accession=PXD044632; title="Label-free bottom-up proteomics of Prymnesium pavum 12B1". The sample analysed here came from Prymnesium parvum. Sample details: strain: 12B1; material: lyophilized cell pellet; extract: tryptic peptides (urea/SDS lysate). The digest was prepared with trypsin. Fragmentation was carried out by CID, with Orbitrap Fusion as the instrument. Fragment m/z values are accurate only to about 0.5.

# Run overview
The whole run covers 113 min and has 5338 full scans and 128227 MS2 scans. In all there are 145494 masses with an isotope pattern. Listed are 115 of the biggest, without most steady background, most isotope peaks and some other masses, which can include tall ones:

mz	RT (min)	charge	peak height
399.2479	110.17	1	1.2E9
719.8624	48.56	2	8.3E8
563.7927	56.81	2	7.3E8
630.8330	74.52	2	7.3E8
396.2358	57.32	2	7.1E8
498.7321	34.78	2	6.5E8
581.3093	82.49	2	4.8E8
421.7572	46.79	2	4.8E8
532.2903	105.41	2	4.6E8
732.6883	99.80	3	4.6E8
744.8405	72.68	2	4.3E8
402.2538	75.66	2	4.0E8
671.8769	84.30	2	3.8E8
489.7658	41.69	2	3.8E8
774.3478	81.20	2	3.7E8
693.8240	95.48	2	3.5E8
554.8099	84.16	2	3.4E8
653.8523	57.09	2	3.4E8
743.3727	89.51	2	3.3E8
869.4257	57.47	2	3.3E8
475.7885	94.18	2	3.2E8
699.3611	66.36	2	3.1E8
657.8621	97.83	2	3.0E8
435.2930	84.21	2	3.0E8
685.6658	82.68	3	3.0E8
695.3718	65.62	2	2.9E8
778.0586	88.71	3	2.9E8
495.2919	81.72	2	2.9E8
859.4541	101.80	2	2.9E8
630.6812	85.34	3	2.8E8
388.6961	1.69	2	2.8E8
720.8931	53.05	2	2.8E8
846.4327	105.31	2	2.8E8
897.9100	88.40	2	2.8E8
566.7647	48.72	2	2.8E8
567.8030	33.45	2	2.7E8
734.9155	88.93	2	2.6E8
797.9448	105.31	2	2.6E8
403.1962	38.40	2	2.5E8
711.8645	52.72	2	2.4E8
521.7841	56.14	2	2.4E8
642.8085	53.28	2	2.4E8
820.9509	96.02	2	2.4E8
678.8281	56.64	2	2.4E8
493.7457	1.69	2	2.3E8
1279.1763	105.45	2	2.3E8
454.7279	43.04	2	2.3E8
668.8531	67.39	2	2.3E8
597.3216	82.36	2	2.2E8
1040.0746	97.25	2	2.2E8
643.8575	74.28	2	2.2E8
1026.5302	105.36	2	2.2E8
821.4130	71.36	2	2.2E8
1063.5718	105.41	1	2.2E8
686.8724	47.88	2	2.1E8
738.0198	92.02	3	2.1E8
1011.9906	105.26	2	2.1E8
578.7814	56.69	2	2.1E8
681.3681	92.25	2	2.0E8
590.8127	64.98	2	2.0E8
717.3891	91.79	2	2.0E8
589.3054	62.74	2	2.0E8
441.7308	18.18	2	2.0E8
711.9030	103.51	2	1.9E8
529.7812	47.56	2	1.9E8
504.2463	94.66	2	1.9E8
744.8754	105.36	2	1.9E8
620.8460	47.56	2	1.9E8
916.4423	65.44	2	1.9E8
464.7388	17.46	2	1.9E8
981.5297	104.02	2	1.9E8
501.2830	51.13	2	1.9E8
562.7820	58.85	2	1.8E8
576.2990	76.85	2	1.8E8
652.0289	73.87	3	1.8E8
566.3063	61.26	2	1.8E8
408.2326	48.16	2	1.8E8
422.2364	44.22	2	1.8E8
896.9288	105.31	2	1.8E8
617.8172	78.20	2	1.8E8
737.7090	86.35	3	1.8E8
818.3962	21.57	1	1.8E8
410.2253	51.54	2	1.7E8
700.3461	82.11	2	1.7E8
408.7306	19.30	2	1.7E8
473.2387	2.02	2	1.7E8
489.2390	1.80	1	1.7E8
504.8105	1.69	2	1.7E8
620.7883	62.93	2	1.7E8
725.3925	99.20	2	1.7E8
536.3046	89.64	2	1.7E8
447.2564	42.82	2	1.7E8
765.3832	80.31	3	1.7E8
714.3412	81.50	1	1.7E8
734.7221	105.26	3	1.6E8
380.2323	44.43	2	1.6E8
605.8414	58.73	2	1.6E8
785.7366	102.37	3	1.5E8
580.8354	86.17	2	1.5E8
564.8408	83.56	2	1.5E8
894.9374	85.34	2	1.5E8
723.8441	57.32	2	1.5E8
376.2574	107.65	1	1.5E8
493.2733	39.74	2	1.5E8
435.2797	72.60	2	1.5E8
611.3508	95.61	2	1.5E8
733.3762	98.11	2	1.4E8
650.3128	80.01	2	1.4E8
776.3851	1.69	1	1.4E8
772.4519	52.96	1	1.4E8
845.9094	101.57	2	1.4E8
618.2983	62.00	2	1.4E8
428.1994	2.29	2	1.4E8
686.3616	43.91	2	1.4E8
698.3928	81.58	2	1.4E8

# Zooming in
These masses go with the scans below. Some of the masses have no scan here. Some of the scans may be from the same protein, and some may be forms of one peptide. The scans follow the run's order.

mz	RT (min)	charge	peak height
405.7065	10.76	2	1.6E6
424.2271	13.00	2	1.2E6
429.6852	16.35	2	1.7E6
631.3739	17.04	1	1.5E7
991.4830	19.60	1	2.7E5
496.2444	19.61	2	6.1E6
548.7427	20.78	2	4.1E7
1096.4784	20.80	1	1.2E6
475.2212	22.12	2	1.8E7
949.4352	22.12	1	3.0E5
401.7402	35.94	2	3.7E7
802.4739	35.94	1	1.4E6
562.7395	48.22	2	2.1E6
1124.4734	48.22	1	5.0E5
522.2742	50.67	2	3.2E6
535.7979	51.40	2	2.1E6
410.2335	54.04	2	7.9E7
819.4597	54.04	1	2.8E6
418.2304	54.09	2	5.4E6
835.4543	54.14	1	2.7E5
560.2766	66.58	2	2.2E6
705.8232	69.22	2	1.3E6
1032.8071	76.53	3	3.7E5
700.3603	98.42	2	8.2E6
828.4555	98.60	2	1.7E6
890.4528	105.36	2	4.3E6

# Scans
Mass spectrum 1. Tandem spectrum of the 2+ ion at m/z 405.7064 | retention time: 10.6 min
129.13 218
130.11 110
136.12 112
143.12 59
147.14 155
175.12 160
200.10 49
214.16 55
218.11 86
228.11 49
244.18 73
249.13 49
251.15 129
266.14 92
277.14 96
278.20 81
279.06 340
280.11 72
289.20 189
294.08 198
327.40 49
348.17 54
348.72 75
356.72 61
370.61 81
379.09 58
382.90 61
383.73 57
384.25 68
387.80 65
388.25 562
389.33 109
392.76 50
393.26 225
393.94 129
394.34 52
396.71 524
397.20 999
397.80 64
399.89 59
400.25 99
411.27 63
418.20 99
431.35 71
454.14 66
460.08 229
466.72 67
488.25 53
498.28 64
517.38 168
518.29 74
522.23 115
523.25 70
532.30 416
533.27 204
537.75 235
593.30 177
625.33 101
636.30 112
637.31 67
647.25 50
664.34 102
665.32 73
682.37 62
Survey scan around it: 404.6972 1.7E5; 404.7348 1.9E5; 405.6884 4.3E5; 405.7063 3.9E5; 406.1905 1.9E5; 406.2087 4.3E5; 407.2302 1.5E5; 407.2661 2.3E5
Matched peaks: 147.14 = y1; 218.11 = y2; 289.20 = y3; 418.20 = y4; 517.38 = y5; 294.08 = b3; 393.26 = b4; 522.23 = b5; 593.30 = b6; 664.34 = b7; 400.25 = y4-H2O; 266.14 = a3; 129.13 = a2 or y1-H2O; 636.30 = a7 or y6-H2O; 397.20 = precursor-H2O 2+; 518.29 = y5 M+1
Possible sequences:
- (+27.99)-AGHVEAAK: 0.85

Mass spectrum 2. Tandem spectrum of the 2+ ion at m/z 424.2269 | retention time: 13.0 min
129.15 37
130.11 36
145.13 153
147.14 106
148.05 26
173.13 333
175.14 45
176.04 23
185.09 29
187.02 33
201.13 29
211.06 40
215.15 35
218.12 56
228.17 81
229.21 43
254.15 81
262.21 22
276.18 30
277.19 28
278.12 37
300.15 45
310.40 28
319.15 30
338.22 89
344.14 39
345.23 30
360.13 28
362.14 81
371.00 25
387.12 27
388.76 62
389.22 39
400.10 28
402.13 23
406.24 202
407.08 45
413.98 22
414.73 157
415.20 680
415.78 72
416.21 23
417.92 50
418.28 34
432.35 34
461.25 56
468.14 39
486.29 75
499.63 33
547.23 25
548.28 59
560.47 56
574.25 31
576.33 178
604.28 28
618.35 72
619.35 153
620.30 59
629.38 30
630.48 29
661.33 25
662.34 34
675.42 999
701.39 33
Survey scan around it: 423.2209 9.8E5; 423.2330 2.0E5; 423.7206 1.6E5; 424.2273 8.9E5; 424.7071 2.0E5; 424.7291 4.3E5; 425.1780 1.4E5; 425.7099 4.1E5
Matched peaks: 147.14 = y1; 218.12 = y2; 319.15 = y3; 432.35 = y4; 560.47 = y5; 675.42 = y6; 338.22 = y6 2+; 173.13 = b2; 701.39 = b7; 129.15 = y1-H2O; 201.13 = y2-NH3; 145.13 = a2; 415.20 = precursor-H2O 2+
Possible sequences:
- TADQLTAK: 0.95

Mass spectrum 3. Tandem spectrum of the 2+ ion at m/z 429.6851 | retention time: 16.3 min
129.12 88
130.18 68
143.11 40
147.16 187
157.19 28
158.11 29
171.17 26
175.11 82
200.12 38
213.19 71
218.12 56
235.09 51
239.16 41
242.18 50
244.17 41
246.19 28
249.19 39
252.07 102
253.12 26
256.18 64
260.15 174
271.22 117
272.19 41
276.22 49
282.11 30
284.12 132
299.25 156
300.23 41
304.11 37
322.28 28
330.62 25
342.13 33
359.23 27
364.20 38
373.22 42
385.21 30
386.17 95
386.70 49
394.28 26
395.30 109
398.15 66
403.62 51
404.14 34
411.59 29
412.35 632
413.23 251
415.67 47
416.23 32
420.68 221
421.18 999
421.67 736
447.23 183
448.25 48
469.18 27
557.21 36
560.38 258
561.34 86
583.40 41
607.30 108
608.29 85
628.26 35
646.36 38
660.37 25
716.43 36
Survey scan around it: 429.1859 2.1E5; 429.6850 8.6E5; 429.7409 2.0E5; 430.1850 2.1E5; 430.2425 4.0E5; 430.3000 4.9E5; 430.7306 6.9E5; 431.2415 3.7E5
Matched peaks: nothing assigned
Possible sequences: no confident match

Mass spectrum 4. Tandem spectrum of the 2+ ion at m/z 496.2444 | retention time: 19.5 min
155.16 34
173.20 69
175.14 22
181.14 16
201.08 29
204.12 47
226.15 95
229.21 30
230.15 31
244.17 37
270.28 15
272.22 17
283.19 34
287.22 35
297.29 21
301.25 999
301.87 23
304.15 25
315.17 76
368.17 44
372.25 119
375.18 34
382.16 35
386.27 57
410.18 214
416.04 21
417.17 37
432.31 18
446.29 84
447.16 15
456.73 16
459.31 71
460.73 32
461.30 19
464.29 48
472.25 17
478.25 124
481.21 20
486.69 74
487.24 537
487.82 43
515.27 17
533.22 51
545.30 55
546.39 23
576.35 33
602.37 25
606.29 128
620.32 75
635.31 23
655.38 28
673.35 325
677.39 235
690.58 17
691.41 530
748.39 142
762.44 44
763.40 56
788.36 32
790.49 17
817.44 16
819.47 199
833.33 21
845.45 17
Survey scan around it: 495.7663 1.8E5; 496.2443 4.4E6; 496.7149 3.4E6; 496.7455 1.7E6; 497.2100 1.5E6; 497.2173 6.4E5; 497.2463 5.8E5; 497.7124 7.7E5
Matched peaks: 204.12 = y2; 301.25 = y3; 372.25 = y4; 459.31 = y5; 230.15 = y5 2+; 606.29 = y6; 677.39 = y7; 748.39 = y8; 819.47 = y9; 410.18 = y9 2+; 460.73 = y10 2+; 173.20 = b2; 244.17 = b3; 315.17 = b4; 386.27 = b5; 533.22 = b6; 620.32 = b7; 691.41 = b8; 788.36 = b9; 845.45 = b10; 283.19 = y3-H2O; 155.16 = b2-H2O; 226.15 = b3-H2O; 297.29 = b4-H2O; 368.17 = b5-H2O; 515.27 = b6-H2O; 602.37 = b7-H2O; 673.35 = b8-H2O; 287.22 = a4; 487.24 = precursor-H2O 2+
Possible sequences:
- ATAAAM(+15.99)SAPGK: 0.99

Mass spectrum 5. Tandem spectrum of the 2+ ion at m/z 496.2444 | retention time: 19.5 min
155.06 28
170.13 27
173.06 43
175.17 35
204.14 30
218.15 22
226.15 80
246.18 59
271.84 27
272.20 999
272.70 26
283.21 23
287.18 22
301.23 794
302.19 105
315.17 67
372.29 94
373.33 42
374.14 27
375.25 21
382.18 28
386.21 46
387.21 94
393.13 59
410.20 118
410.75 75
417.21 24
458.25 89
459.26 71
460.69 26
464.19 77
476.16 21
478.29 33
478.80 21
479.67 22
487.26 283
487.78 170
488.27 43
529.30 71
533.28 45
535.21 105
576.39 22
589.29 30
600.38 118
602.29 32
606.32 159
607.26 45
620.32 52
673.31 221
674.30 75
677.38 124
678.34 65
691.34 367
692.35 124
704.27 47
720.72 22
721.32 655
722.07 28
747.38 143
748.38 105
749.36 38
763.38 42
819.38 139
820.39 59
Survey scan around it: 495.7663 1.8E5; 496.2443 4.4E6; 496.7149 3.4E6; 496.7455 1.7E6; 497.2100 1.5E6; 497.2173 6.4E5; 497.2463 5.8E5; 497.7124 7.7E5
Same precursor as scan 4 and at about the same time. The peaks in common include scan 4's y2, y3, y4, y6, y7, y8, y9 and y9 2+.
Matched peaks: 204.14 = y2; 301.23 = y3; 372.29 = y4; 606.32 = y6; 677.38 = y7; 748.38 = y8; 819.38 = y9; 410.20 = y9 2+; 173.06 = b2; 315.17 = b4; 386.21 = b5; 533.28 = b6; 620.32 = b7; 691.34 = b8; 283.21 = y3-H2O; 589.29 = y6-NH3; 155.06 = b2-H2O; 226.15 = b3-H2O; 602.29 = b7-H2O; 673.31 = b8-H2O; 287.18 = a4; 487.26 = precursor-H2O 2+; 607.26 = y6 M+1; 674.30 = b8-H2O M+1; 678.34 = y7 M+1; 692.35 = b8 M+1; 749.36 = y8 M+1; 820.39 = y9 M+1
Possible sequences:
- ATAAAM(+15.99)SAPGK: 0.99

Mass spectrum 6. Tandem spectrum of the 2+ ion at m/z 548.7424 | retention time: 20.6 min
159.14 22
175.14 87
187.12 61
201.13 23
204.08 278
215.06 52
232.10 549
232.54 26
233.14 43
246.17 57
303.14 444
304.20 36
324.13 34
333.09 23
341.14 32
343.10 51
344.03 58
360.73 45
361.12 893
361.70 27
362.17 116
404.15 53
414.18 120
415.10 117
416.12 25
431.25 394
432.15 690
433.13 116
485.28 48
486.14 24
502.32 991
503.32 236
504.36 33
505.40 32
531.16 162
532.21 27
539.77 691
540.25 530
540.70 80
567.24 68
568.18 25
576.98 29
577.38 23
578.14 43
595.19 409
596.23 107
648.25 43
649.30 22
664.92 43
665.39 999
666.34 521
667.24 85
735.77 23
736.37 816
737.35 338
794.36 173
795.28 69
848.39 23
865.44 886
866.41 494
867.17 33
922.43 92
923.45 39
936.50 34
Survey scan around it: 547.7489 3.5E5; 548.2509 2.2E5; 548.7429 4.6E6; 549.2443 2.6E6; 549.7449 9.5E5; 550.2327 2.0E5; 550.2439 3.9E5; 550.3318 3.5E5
Matched peaks: 175.14 = y1; 246.17 = y2; 303.14 = y3; 431.25 = y4; 502.32 = y5; 665.39 = y6; 736.37 = y7; 865.44 = y8; 936.50 = y9; 232.10 = b2; 361.12 = b3; 432.15 = b4; 595.19 = b5; 794.36 = b7; 922.43 = b9; 485.28 = y5-NH3; 848.39 = y8-NH3; 343.10 = b3-H2O; 204.08 = a2; 404.15 = a4; 567.24 = a5; 414.18 = b4-H2O or y4-NH3; 539.77 = precursor-H2O 2+; 433.13 = b4 M+1; 503.32 = y5 M+1; 596.23 = b5 M+1; 737.35 = y7 M+1; 795.28 = b7 M+1; 866.41 = y8 M+1; 923.45 = b9 M+1
Possible sequences:
- C(+57.02)AEAYAQGAR: 0.99

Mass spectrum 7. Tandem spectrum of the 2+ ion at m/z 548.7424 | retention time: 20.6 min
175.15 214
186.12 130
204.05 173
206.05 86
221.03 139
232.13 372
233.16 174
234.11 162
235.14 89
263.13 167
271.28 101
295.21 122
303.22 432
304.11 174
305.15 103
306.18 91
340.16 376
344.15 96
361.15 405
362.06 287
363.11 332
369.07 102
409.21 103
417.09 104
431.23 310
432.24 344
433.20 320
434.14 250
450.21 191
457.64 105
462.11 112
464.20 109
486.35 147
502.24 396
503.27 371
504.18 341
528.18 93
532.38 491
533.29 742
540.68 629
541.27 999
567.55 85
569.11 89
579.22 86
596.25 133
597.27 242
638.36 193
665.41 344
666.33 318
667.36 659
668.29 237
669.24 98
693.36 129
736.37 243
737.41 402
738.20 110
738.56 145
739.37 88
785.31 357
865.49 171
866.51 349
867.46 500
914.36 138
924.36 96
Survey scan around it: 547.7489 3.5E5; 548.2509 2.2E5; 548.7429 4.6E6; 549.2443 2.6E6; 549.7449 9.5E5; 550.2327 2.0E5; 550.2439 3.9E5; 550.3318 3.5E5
The same precursor as scan 6 and at about the same time. Recurring here: that scan's b4, y1, y3, y4, y5, y6, y7 and y8.
Matched peaks: 175.15 = y1; 303.22 = y3; 431.23 = y4; 502.24 = y5; 665.41 = y6; 736.37 = y7; 865.49 = y8; 232.13 = b2; 361.15 = b3; 432.24 = b4; 204.05 = a2
Possible sequences:
- C(+57.02)AEAYAQGAR: 0.99

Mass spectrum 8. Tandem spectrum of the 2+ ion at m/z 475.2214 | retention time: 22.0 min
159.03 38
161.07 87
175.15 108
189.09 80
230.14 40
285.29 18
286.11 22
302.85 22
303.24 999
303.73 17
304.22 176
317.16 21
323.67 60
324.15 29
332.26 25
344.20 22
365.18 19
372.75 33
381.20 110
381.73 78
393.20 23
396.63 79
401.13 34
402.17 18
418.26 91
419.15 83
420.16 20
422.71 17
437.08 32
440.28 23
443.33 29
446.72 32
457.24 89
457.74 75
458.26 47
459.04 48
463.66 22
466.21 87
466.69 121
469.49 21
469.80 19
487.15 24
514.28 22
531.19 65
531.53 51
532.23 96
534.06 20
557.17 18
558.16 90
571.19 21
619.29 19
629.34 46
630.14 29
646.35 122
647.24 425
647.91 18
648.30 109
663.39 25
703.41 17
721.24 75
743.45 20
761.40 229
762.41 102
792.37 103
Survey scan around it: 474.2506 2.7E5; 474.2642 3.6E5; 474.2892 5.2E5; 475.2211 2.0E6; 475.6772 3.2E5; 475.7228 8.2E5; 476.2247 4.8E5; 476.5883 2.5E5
Matched peaks: 175.15 = y1; 303.24 = y2; 418.26 = y3; 646.35 = y5; 323.67 = y5 2+; 761.40 = y6; 381.20 = y6 2+; 446.72 = y7 2+; 189.09 = b2; 419.15 = b4; 532.23 = b5; 647.24 = b6; 286.11 = b3-H2O; 401.13 = b4-H2O; 161.07 = a2; 466.21 = precursor-H2O 2+; 420.16 = b4 M+1; 762.41 = y6 M+1
Possible sequences:
- GMDDLDKR: 0.99

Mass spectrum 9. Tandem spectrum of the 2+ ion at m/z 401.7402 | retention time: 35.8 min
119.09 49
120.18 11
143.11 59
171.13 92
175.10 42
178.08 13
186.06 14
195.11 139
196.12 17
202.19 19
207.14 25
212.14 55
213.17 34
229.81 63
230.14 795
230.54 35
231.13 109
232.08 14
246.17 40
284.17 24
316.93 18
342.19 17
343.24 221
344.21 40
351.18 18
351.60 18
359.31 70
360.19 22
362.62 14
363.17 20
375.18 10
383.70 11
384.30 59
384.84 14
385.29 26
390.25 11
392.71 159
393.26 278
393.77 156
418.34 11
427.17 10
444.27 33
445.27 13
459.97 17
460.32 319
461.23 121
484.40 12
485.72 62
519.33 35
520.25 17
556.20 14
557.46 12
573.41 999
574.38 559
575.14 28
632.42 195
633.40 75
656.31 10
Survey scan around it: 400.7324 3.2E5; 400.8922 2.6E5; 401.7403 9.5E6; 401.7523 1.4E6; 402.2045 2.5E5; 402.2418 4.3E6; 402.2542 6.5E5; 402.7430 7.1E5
Matched peaks: 175.10 = y1; 246.17 = y2; 359.31 = y3; 460.32 = y4; 573.41 = y5; 230.14 = b2; 343.24 = b3; 444.27 = b4; 212.14 = b2-H2O; 392.71 = precursor-H2O 2+; 360.19 = y3 M+1; 445.27 = b4 M+1; 461.23 = y4 M+1
Possible sequences:
- TQLTLAR: 0.99

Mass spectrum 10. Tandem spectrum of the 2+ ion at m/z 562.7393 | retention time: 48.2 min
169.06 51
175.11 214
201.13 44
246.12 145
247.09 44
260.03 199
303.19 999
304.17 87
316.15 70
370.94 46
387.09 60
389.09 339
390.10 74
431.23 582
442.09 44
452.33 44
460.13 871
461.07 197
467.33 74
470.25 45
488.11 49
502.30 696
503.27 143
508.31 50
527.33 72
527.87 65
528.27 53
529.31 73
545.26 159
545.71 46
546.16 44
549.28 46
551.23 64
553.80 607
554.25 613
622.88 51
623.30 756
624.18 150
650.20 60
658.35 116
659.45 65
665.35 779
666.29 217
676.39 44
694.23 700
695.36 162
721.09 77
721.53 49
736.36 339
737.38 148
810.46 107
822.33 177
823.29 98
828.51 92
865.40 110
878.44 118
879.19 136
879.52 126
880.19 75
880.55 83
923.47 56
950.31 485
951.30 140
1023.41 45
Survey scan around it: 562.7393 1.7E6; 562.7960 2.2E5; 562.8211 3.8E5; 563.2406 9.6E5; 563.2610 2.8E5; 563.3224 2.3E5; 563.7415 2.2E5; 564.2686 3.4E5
Compared with scan 6, this peptide measures about 27.99 Da heavier. The peaks in common include scan 6's y1, y2, y3, y4, y5, y6, y7 and y8. Moved by the same mass: that scan's b2 to 260.03, b3 to 389.09, b4 to 460.13, b5 to 623.30, b7 to 822.33.
Matched peaks: 175.11 = y1; 246.12 = y2; 303.19 = y3; 431.23 = y4; 502.30 = y5; 665.35 = y6; 736.36 = y7; 865.40 = y8; 260.03 = b2; 389.09 = b3; 460.13 = b4; 623.30 = b5; 694.23 = b6; 822.33 = b7; 879.19 = b8; 950.31 = b9; 442.09 = b4-H2O; 553.80 = precursor-H2O 2+; 390.10 = b3 M+1; 461.07 = b4 M+1; 503.27 = y5 M+1; 624.18 = b5 M+1; 666.29 = y6 M+1; 695.36 = b6 M+1; 737.38 = y7 M+1; 823.29 = b7 M+1; 951.30 = b9 M+1
Possible sequences:
- (+27.99)-C(+57.02)AEAYAQGAR: 0.90

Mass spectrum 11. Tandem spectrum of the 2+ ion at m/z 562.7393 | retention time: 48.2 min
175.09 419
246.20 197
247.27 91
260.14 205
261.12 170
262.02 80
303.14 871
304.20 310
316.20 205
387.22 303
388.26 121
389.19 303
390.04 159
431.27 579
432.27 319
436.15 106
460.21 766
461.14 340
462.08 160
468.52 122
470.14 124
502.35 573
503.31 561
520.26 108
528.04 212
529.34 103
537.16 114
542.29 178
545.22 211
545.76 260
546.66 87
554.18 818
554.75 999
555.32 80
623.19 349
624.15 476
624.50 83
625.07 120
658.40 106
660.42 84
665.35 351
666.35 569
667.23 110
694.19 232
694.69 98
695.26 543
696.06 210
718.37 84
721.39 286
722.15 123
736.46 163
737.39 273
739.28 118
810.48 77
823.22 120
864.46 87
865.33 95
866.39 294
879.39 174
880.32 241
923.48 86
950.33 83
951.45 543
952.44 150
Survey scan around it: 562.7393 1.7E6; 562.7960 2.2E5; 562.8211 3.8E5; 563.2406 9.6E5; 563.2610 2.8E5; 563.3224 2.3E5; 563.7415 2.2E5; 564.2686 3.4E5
The same precursor as scan 10 and at about the same time. Shared peaks include scan 10's y1, y2, y3, y4, y5, y6, y7 and y8.
Matched peaks: 175.09 = y1; 246.20 = y2; 303.14 = y3; 431.27 = y4; 502.35 = y5; 665.35 = y6; 736.46 = y7; 865.33 = y8; 260.14 = b2; 389.19 = b3; 460.21 = b4; 623.19 = b5; 694.19 = b6; 879.39 = b8; 950.33 = b9
Possible sequences:
- (+27.99)-C(+57.02)AEAYAQGAR: 0.90

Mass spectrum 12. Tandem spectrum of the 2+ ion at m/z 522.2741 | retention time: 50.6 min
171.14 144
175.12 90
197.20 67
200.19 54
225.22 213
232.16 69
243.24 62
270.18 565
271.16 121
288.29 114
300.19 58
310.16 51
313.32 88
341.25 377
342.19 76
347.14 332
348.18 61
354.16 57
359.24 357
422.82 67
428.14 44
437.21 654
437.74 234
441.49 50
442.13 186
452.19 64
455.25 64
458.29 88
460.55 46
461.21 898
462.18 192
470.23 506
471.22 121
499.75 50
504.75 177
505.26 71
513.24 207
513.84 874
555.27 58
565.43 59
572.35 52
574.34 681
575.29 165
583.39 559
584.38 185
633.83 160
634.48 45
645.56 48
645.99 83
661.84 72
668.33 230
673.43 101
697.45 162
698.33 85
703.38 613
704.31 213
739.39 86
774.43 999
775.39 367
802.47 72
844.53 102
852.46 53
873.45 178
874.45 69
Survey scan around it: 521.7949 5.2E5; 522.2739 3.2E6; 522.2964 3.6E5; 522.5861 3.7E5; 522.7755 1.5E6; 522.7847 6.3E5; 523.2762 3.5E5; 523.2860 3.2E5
Matched peaks: nothing assigned
Possible sequences: not identified

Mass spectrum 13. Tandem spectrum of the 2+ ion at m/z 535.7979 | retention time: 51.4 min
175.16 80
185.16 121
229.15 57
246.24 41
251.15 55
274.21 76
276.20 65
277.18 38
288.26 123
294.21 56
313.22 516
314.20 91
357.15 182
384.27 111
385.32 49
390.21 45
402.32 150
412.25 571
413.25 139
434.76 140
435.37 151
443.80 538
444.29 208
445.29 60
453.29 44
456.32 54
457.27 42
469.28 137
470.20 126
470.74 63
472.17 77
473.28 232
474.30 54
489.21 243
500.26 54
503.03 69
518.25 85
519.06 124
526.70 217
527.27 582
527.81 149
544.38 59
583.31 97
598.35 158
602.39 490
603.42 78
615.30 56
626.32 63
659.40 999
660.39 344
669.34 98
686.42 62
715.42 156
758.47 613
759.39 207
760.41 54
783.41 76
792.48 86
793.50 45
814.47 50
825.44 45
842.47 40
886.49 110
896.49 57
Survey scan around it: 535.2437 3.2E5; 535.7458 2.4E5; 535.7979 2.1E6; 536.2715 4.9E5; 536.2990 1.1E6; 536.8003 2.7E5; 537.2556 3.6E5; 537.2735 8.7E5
Matched peaks: 175.16 = y1; 288.26 = y2; 402.32 = y3; 473.28 = y4; 602.39 = y5; 659.40 = y6; 758.47 = y7; 886.49 = y8; 443.80 = y8 2+; 185.16 = b2; 313.22 = b3; 412.25 = b4; 469.28 = b5; 598.35 = b6; 669.34 = b7; 783.41 = b8; 896.49 = b9; 456.32 = y4-NH3; 384.27 = a4 or y3-H2O; 527.27 = precursor-H2O 2+; 413.25 = b4 M+1; 474.30 = y4 M+1; 603.42 = y5 M+1; 660.39 = y6 M+1; 759.39 = y7 M+1
Possible sequences:
- ALQVGEANLR: 0.99

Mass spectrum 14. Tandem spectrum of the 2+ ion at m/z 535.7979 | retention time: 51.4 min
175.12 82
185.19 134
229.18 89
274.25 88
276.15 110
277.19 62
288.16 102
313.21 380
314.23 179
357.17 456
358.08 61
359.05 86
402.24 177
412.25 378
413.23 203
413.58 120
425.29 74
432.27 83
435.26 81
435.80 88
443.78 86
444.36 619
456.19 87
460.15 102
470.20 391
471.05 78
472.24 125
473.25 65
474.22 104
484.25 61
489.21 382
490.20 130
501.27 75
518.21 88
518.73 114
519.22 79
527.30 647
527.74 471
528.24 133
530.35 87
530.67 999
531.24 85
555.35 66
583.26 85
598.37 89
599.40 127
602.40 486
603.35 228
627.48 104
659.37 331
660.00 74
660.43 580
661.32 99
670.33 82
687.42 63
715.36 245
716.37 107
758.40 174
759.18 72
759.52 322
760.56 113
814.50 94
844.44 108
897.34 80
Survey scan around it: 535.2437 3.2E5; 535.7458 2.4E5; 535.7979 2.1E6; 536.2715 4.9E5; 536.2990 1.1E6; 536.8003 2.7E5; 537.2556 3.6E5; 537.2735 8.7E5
The same precursor as scan 13 and at about the same time. Recurring here: scan 13's y1, y2, y3, y4, y5, y6, y7 and y8 2+.
Matched peaks: 175.12 = y1; 288.16 = y2; 402.24 = y3; 473.25 = y4; 602.40 = y5; 659.37 = y6; 758.40 = y7; 443.78 = y8 2+; 185.19 = b2; 313.21 = b3; 412.25 = b4; 598.37 = b6; 603.35 = y5 M+1
Possible sequences:
- ALQVGEANLR: 0.99

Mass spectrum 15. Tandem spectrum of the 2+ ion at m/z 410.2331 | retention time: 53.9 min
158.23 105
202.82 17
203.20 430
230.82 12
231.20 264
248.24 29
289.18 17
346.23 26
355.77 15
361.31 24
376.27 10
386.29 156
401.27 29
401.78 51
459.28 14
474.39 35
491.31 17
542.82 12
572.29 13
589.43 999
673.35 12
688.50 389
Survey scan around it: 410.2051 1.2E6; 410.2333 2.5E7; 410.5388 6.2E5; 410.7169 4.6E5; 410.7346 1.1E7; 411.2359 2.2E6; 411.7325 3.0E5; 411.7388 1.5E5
Matched peaks: 248.24 = y2; 361.31 = y3; 474.39 = y4; 589.43 = y5; 688.50 = y6; 231.20 = b2; 346.23 = b3; 459.28 = b4; 203.20 = a2; 401.27 = precursor-H2O 2+
Possible sequences:
- MVDLITK: 0.99

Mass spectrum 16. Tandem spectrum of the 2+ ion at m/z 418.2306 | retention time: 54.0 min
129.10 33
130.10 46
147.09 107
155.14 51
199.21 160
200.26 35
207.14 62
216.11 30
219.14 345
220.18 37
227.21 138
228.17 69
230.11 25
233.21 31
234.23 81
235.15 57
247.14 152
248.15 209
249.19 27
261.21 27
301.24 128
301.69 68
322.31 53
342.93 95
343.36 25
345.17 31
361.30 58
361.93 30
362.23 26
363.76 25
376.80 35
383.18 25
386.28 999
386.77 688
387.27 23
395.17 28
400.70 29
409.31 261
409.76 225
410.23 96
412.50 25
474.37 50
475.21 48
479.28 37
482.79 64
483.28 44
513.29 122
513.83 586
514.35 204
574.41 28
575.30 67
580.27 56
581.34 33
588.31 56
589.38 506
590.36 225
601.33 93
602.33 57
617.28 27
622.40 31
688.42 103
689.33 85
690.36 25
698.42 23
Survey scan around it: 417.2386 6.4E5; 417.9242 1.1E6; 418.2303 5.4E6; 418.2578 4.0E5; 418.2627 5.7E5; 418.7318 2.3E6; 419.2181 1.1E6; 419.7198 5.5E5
Relative to scan 15, this peptide measures about 16.00 Da heavier. Shared peaks include that scan's y2, y3, y4, y5 and y6. Shifted by that mass: that scan's b2 to 247.14, b4 to 475.21.
Matched peaks: 147.09 = y1; 248.15 = y2; 361.30 = y3; 474.37 = y4; 589.38 = y5; 688.42 = y6; 247.14 = b2; 475.21 = b4; 588.31 = b5; 129.10 = y1-H2O; 130.10 = y1-NH3; 219.14 = a2; 409.31 = precursor-H2O 2+; 590.36 = y5 M+1
Possible sequences:
- M(+15.99)VDLITK: 0.99

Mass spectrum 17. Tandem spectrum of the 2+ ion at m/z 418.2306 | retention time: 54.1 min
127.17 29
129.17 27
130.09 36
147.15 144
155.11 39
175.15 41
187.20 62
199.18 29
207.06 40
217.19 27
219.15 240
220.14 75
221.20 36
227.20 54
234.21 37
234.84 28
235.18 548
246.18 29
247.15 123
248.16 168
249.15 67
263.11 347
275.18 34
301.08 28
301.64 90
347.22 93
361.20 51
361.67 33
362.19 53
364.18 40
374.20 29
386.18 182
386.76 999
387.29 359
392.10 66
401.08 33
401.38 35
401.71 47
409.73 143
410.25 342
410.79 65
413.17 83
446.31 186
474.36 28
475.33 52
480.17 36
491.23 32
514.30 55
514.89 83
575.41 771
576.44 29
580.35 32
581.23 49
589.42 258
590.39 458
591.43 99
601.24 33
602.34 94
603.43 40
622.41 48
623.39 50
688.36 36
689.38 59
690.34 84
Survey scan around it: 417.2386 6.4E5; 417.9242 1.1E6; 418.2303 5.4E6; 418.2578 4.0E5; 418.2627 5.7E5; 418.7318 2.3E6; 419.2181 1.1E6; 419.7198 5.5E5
Same precursor as scan 16 and at about the same time. Recurring here: scan 16's b2, b4, y1, y2, y3, y4, y5 and y6.
Matched peaks: 147.15 = y1; 248.16 = y2; 361.20 = y3; 474.36 = y4; 589.42 = y5; 688.36 = y6; 247.15 = b2; 362.19 = b3; 475.33 = b4; 689.38 = b6; 129.17 = y1-H2O; 130.09 = y1-NH3; 219.15 = a2
Possible sequences:
- M(+15.99)VDLITK: 0.90

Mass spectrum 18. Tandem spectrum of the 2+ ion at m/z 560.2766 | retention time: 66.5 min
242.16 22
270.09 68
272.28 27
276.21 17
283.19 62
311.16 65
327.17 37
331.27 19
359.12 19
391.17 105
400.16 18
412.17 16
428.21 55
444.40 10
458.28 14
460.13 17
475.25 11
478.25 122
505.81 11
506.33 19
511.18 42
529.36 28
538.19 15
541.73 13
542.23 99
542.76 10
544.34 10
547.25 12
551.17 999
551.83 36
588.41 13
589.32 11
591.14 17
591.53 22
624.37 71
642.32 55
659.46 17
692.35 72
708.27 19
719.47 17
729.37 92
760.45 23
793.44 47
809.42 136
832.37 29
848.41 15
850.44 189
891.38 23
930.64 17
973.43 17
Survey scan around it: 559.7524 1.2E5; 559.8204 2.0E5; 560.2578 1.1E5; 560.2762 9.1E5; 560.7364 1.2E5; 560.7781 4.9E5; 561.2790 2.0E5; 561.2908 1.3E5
Matched peaks: 391.17 = y3; 478.25 = y4; 692.35 = y6; 793.44 = y7; 850.44 = y8; 270.09 = b3; 327.17 = b4; 428.21 = b5; 529.36 = b6; 642.32 = b7; 729.37 = b8; 832.37 = y8-H2O; 511.18 = b6-H2O; 624.37 = b7-H2O; 242.16 = a3; 551.17 = precursor-H2O 2+
Possible sequences:
- (+27.99)-AGLGTTLSDEK: 0.80

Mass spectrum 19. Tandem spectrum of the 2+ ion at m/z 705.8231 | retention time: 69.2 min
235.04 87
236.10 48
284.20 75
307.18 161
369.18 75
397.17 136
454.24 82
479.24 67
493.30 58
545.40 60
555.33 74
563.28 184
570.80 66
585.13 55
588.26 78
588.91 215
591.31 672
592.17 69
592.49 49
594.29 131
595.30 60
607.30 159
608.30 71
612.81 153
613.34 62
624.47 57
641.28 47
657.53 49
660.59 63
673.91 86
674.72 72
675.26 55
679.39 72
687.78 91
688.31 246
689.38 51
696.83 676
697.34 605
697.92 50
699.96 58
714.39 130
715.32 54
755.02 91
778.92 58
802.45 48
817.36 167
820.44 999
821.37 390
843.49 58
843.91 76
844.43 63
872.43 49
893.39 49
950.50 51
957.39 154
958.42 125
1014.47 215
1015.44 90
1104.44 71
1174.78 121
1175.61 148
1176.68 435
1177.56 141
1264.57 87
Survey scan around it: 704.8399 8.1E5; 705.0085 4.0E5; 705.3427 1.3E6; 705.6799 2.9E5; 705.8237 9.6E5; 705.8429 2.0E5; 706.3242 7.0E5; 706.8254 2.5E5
Matched peaks: 307.18 = y2; 493.30 = y3; 594.29 = y4; 820.44 = y6; 957.39 = y7; 479.24 = y7 2+; 1014.47 = y8; 612.81 = y10 2+; 641.28 = y11 2+; 284.20 = b3; 397.17 = b4; 454.24 = b5; 591.31 = b6; 688.31 = b7; 817.36 = b8; 1104.44 = b10; 1264.57 = b11; 802.45 = y6-H2O; 369.18 = a4; 563.28 = a6; 696.83 = precursor-H2O 2+; 592.17 = b6 M+1; 595.30 = y4 M+1; 689.38 = b7 M+1; 821.37 = y6 M+1; 1015.44 = y8 M+1
Possible sequences:
- (+27.99)-TGPLGHPETWC(+57.02)K: 0.90

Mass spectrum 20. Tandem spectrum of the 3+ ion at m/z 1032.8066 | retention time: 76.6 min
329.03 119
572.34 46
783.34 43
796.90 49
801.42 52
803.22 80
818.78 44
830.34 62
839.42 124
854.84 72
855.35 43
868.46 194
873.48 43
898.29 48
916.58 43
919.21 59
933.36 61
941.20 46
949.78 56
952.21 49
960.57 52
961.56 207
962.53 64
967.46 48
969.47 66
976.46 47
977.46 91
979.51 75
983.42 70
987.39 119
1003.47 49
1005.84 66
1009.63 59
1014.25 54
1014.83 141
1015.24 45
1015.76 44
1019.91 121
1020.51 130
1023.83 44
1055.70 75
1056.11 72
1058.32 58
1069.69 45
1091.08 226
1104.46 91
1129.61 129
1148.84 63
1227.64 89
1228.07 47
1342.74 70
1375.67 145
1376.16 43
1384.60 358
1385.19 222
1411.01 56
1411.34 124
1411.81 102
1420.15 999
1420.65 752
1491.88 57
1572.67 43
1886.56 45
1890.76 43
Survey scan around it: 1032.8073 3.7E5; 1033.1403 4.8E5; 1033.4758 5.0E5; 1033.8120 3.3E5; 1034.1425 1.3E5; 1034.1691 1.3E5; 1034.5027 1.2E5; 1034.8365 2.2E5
Matched peaks: 329.03 = y4; 572.34 = y7; 801.42 = y10; 987.39 = y12; 1058.32 = y13; 1129.61 = y14; 839.42 = b7; 1019.91 = b18 2+; 1055.70 = b19 2+; 1091.08 = b20 2+; 1227.64 = b23 2+; 1384.60 = b27 2+; 1420.15 = b28 2+; 783.34 = y10-H2O; 898.29 = y11-H2O; 969.47 = y12-H2O; 1375.67 = b27-H2O 2+; 1411.34 = b28-H2O 2+
Possible sequences:
- LVEEIVRPEQGEQEDSEAAADGTADGAAPAA: 0.90

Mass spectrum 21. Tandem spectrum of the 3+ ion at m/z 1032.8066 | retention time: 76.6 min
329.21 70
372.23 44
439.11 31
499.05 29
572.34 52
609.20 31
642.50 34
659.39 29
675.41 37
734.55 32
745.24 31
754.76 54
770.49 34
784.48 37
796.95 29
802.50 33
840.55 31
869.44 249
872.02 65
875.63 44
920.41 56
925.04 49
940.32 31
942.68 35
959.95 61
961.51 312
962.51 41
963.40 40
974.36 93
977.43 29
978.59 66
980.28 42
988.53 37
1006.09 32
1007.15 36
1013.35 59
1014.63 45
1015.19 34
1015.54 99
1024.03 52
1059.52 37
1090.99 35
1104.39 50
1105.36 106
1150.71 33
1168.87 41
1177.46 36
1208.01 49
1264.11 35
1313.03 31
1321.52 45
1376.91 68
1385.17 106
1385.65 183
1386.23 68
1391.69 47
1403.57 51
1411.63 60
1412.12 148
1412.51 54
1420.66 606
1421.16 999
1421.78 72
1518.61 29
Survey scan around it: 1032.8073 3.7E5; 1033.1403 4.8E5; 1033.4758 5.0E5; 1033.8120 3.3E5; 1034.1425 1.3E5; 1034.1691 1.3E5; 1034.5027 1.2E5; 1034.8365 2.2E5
Same precursor as scan 20 and at about the same time. The peaks in common include scan 20's b20 2+, y4 and y7.
Matched peaks: 329.21 = y4; 572.34 = y7; 1090.99 = b20 2+; 1412.12 = b28-NH3 2+
Possible sequences:
- LVEEIVRPEQGEQEDSEAAADGTADGAAPAA: 0.60

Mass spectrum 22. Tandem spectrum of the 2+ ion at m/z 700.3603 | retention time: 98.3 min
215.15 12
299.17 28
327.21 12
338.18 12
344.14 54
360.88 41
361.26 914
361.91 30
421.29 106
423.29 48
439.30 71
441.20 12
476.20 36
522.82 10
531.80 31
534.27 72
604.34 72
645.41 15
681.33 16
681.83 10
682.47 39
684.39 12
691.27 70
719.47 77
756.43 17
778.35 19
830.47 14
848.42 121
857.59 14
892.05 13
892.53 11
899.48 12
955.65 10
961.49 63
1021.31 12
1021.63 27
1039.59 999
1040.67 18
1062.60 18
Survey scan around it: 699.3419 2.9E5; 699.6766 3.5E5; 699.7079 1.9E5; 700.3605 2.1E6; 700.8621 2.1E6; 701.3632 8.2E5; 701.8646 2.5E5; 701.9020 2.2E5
Matched peaks: 361.26 = y2; 476.20 = y3; 604.34 = y4; 719.47 = y5; 848.42 = y6; 961.49 = y7; 531.80 = y8 2+; 439.30 = b4; 1039.59 = b9; 344.14 = y2-NH3; 421.29 = b4-H2O; 534.27 = b5-H2O; 1021.63 = b9-H2O; 691.27 = precursor-H2O 2+; 1040.67 = b9 M+1
Possible sequences:
- (-17.03)-QLLTLEDKDWR: 0.99

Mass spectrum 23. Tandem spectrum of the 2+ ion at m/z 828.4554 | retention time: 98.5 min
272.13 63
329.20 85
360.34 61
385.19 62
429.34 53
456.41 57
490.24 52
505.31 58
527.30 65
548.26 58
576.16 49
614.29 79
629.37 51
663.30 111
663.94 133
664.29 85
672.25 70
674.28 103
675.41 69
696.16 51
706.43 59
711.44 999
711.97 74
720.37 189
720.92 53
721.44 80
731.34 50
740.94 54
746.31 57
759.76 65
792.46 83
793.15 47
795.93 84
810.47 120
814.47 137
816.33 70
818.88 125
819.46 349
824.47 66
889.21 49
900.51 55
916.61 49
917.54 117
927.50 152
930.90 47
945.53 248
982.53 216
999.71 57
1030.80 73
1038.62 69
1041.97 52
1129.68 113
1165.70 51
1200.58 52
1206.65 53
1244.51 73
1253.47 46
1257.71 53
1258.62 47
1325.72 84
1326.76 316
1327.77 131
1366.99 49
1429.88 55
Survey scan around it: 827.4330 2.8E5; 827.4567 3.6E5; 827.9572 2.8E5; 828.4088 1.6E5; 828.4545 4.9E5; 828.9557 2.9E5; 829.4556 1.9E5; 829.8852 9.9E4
Matched peaks: 272.13 = y2; 385.19 = y3; 456.41 = y4; 614.29 = y6; 711.44 = y7; 824.47 = y8; 982.53 = y10; 1129.68 = y11; 1244.51 = y12; 1429.88 = y14; 527.30 = b5; 674.28 = b6; 731.34 = b7; 945.53 = b9; 1200.58 = b12; 814.47 = b8-H2O; 927.50 = b9-H2O; 917.54 = a9; 819.46 = precursor-H2O 2+
Possible sequences:
- LLGQDFGTLPGTALPR: 0.99

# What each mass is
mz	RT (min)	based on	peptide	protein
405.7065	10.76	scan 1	(+27.99)-AGHVEAAK	fructose-bisphosphate aldolase (A0AB34IAX9)
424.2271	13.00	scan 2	TADQLTAK	Hydroxylamine reductase (A0AB34IBF6)
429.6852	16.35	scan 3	unassigned	-
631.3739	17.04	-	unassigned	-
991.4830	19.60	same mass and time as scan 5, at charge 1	ATAAAM(+15.99)SAPGK	fructose-bisphosphate aldolase (A0AB34IAX9)
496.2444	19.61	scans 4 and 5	ATAAAM(+15.99)SAPGK	fructose-bisphosphate aldolase (A0AB34IAX9)
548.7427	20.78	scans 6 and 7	C(+57.02)AEAYAQGAR	fructose-bisphosphate aldolase (A0AB34IAX9)
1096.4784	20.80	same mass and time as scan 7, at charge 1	C(+57.02)AEAYAQGAR	fructose-bisphosphate aldolase (A0AB34IAX9)
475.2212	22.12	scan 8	GMDDLDKR	fructose-bisphosphate aldolase (A0AB34IAX9)
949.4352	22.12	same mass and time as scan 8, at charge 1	GMDDLDKR	fructose-bisphosphate aldolase (A0AB34IAX9)
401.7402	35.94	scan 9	TQLTLAR	40S ribosomal protein S9 (A0AB34J926)
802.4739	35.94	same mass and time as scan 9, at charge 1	TQLTLAR	40S ribosomal protein S9 (A0AB34J926)
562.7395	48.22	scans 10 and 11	(+27.99)-C(+57.02)AEAYAQGAR	fructose-bisphosphate aldolase (A0AB34IAX9)
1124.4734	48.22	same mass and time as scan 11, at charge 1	(+27.99)-C(+57.02)AEAYAQGAR	fructose-bisphosphate aldolase (A0AB34IAX9)
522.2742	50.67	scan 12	unassigned	-
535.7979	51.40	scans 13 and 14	ALQVGEANLR	Hydroxylamine reductase (A0AB34IBF6)
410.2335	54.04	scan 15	MVDLITK	fructose-bisphosphate aldolase (A0AB34IAX9)
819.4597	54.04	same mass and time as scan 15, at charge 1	MVDLITK	fructose-bisphosphate aldolase (A0AB34IAX9)
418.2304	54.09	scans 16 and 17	M(+15.99)VDLITK	fructose-bisphosphate aldolase (A0AB34IAX9)
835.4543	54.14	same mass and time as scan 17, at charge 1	M(+15.99)VDLITK	fructose-bisphosphate aldolase (A0AB34IAX9)
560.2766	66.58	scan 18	(+27.99)-AGLGTTLSDEK (uncertain)	fructose-bisphosphate aldolase (A0AB34IAX9), if the peptide is right
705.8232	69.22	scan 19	(+27.99)-TGPLGHPETWC(+57.02)K	fructose-bisphosphate aldolase (A0AB34IAX9)
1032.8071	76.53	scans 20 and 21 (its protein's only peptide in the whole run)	LVEEIVRPEQGEQEDSEAAADGTADGAAPAA	30S ribosomal protein S17, chloroplastic (A0AB34KC72) (rests on one peptide)
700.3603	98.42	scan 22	(-17.03)-QLLTLEDKDWR	40S ribosomal protein S9 (A0AB34J926)
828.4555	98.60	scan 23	LLGQDFGTLPGTALPR	Hydroxylamine reductase (A0AB34IBF6)
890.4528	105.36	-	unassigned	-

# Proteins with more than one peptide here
- Scans 1, 4, 5, 6, 7, 8, 10, 11, 15, 16, 17 and 19: 6 peptides of fructose-bisphosphate aldolase (AB1Y20_017193, A0AB34IAX9). These scans cover residues 22-32, 47-54, 99-105 and 128-157 of its 381 residues. Scan 18 may belong here too.
- Scans 2, 13, 14 and 23: 3 peptides of Hydroxylamine reductase (AB1Y20_016889, A0AB34IBF6). These scans cover residues 87-94, 213-222 and 452-467 of its 572 residues.
- Scans 9 and 22: 2 peptides of 40S ribosomal protein S9 (AB1Y20_003902, A0AB34J926). These scans cover residues 47-53 and 60-70 of its 195 residues.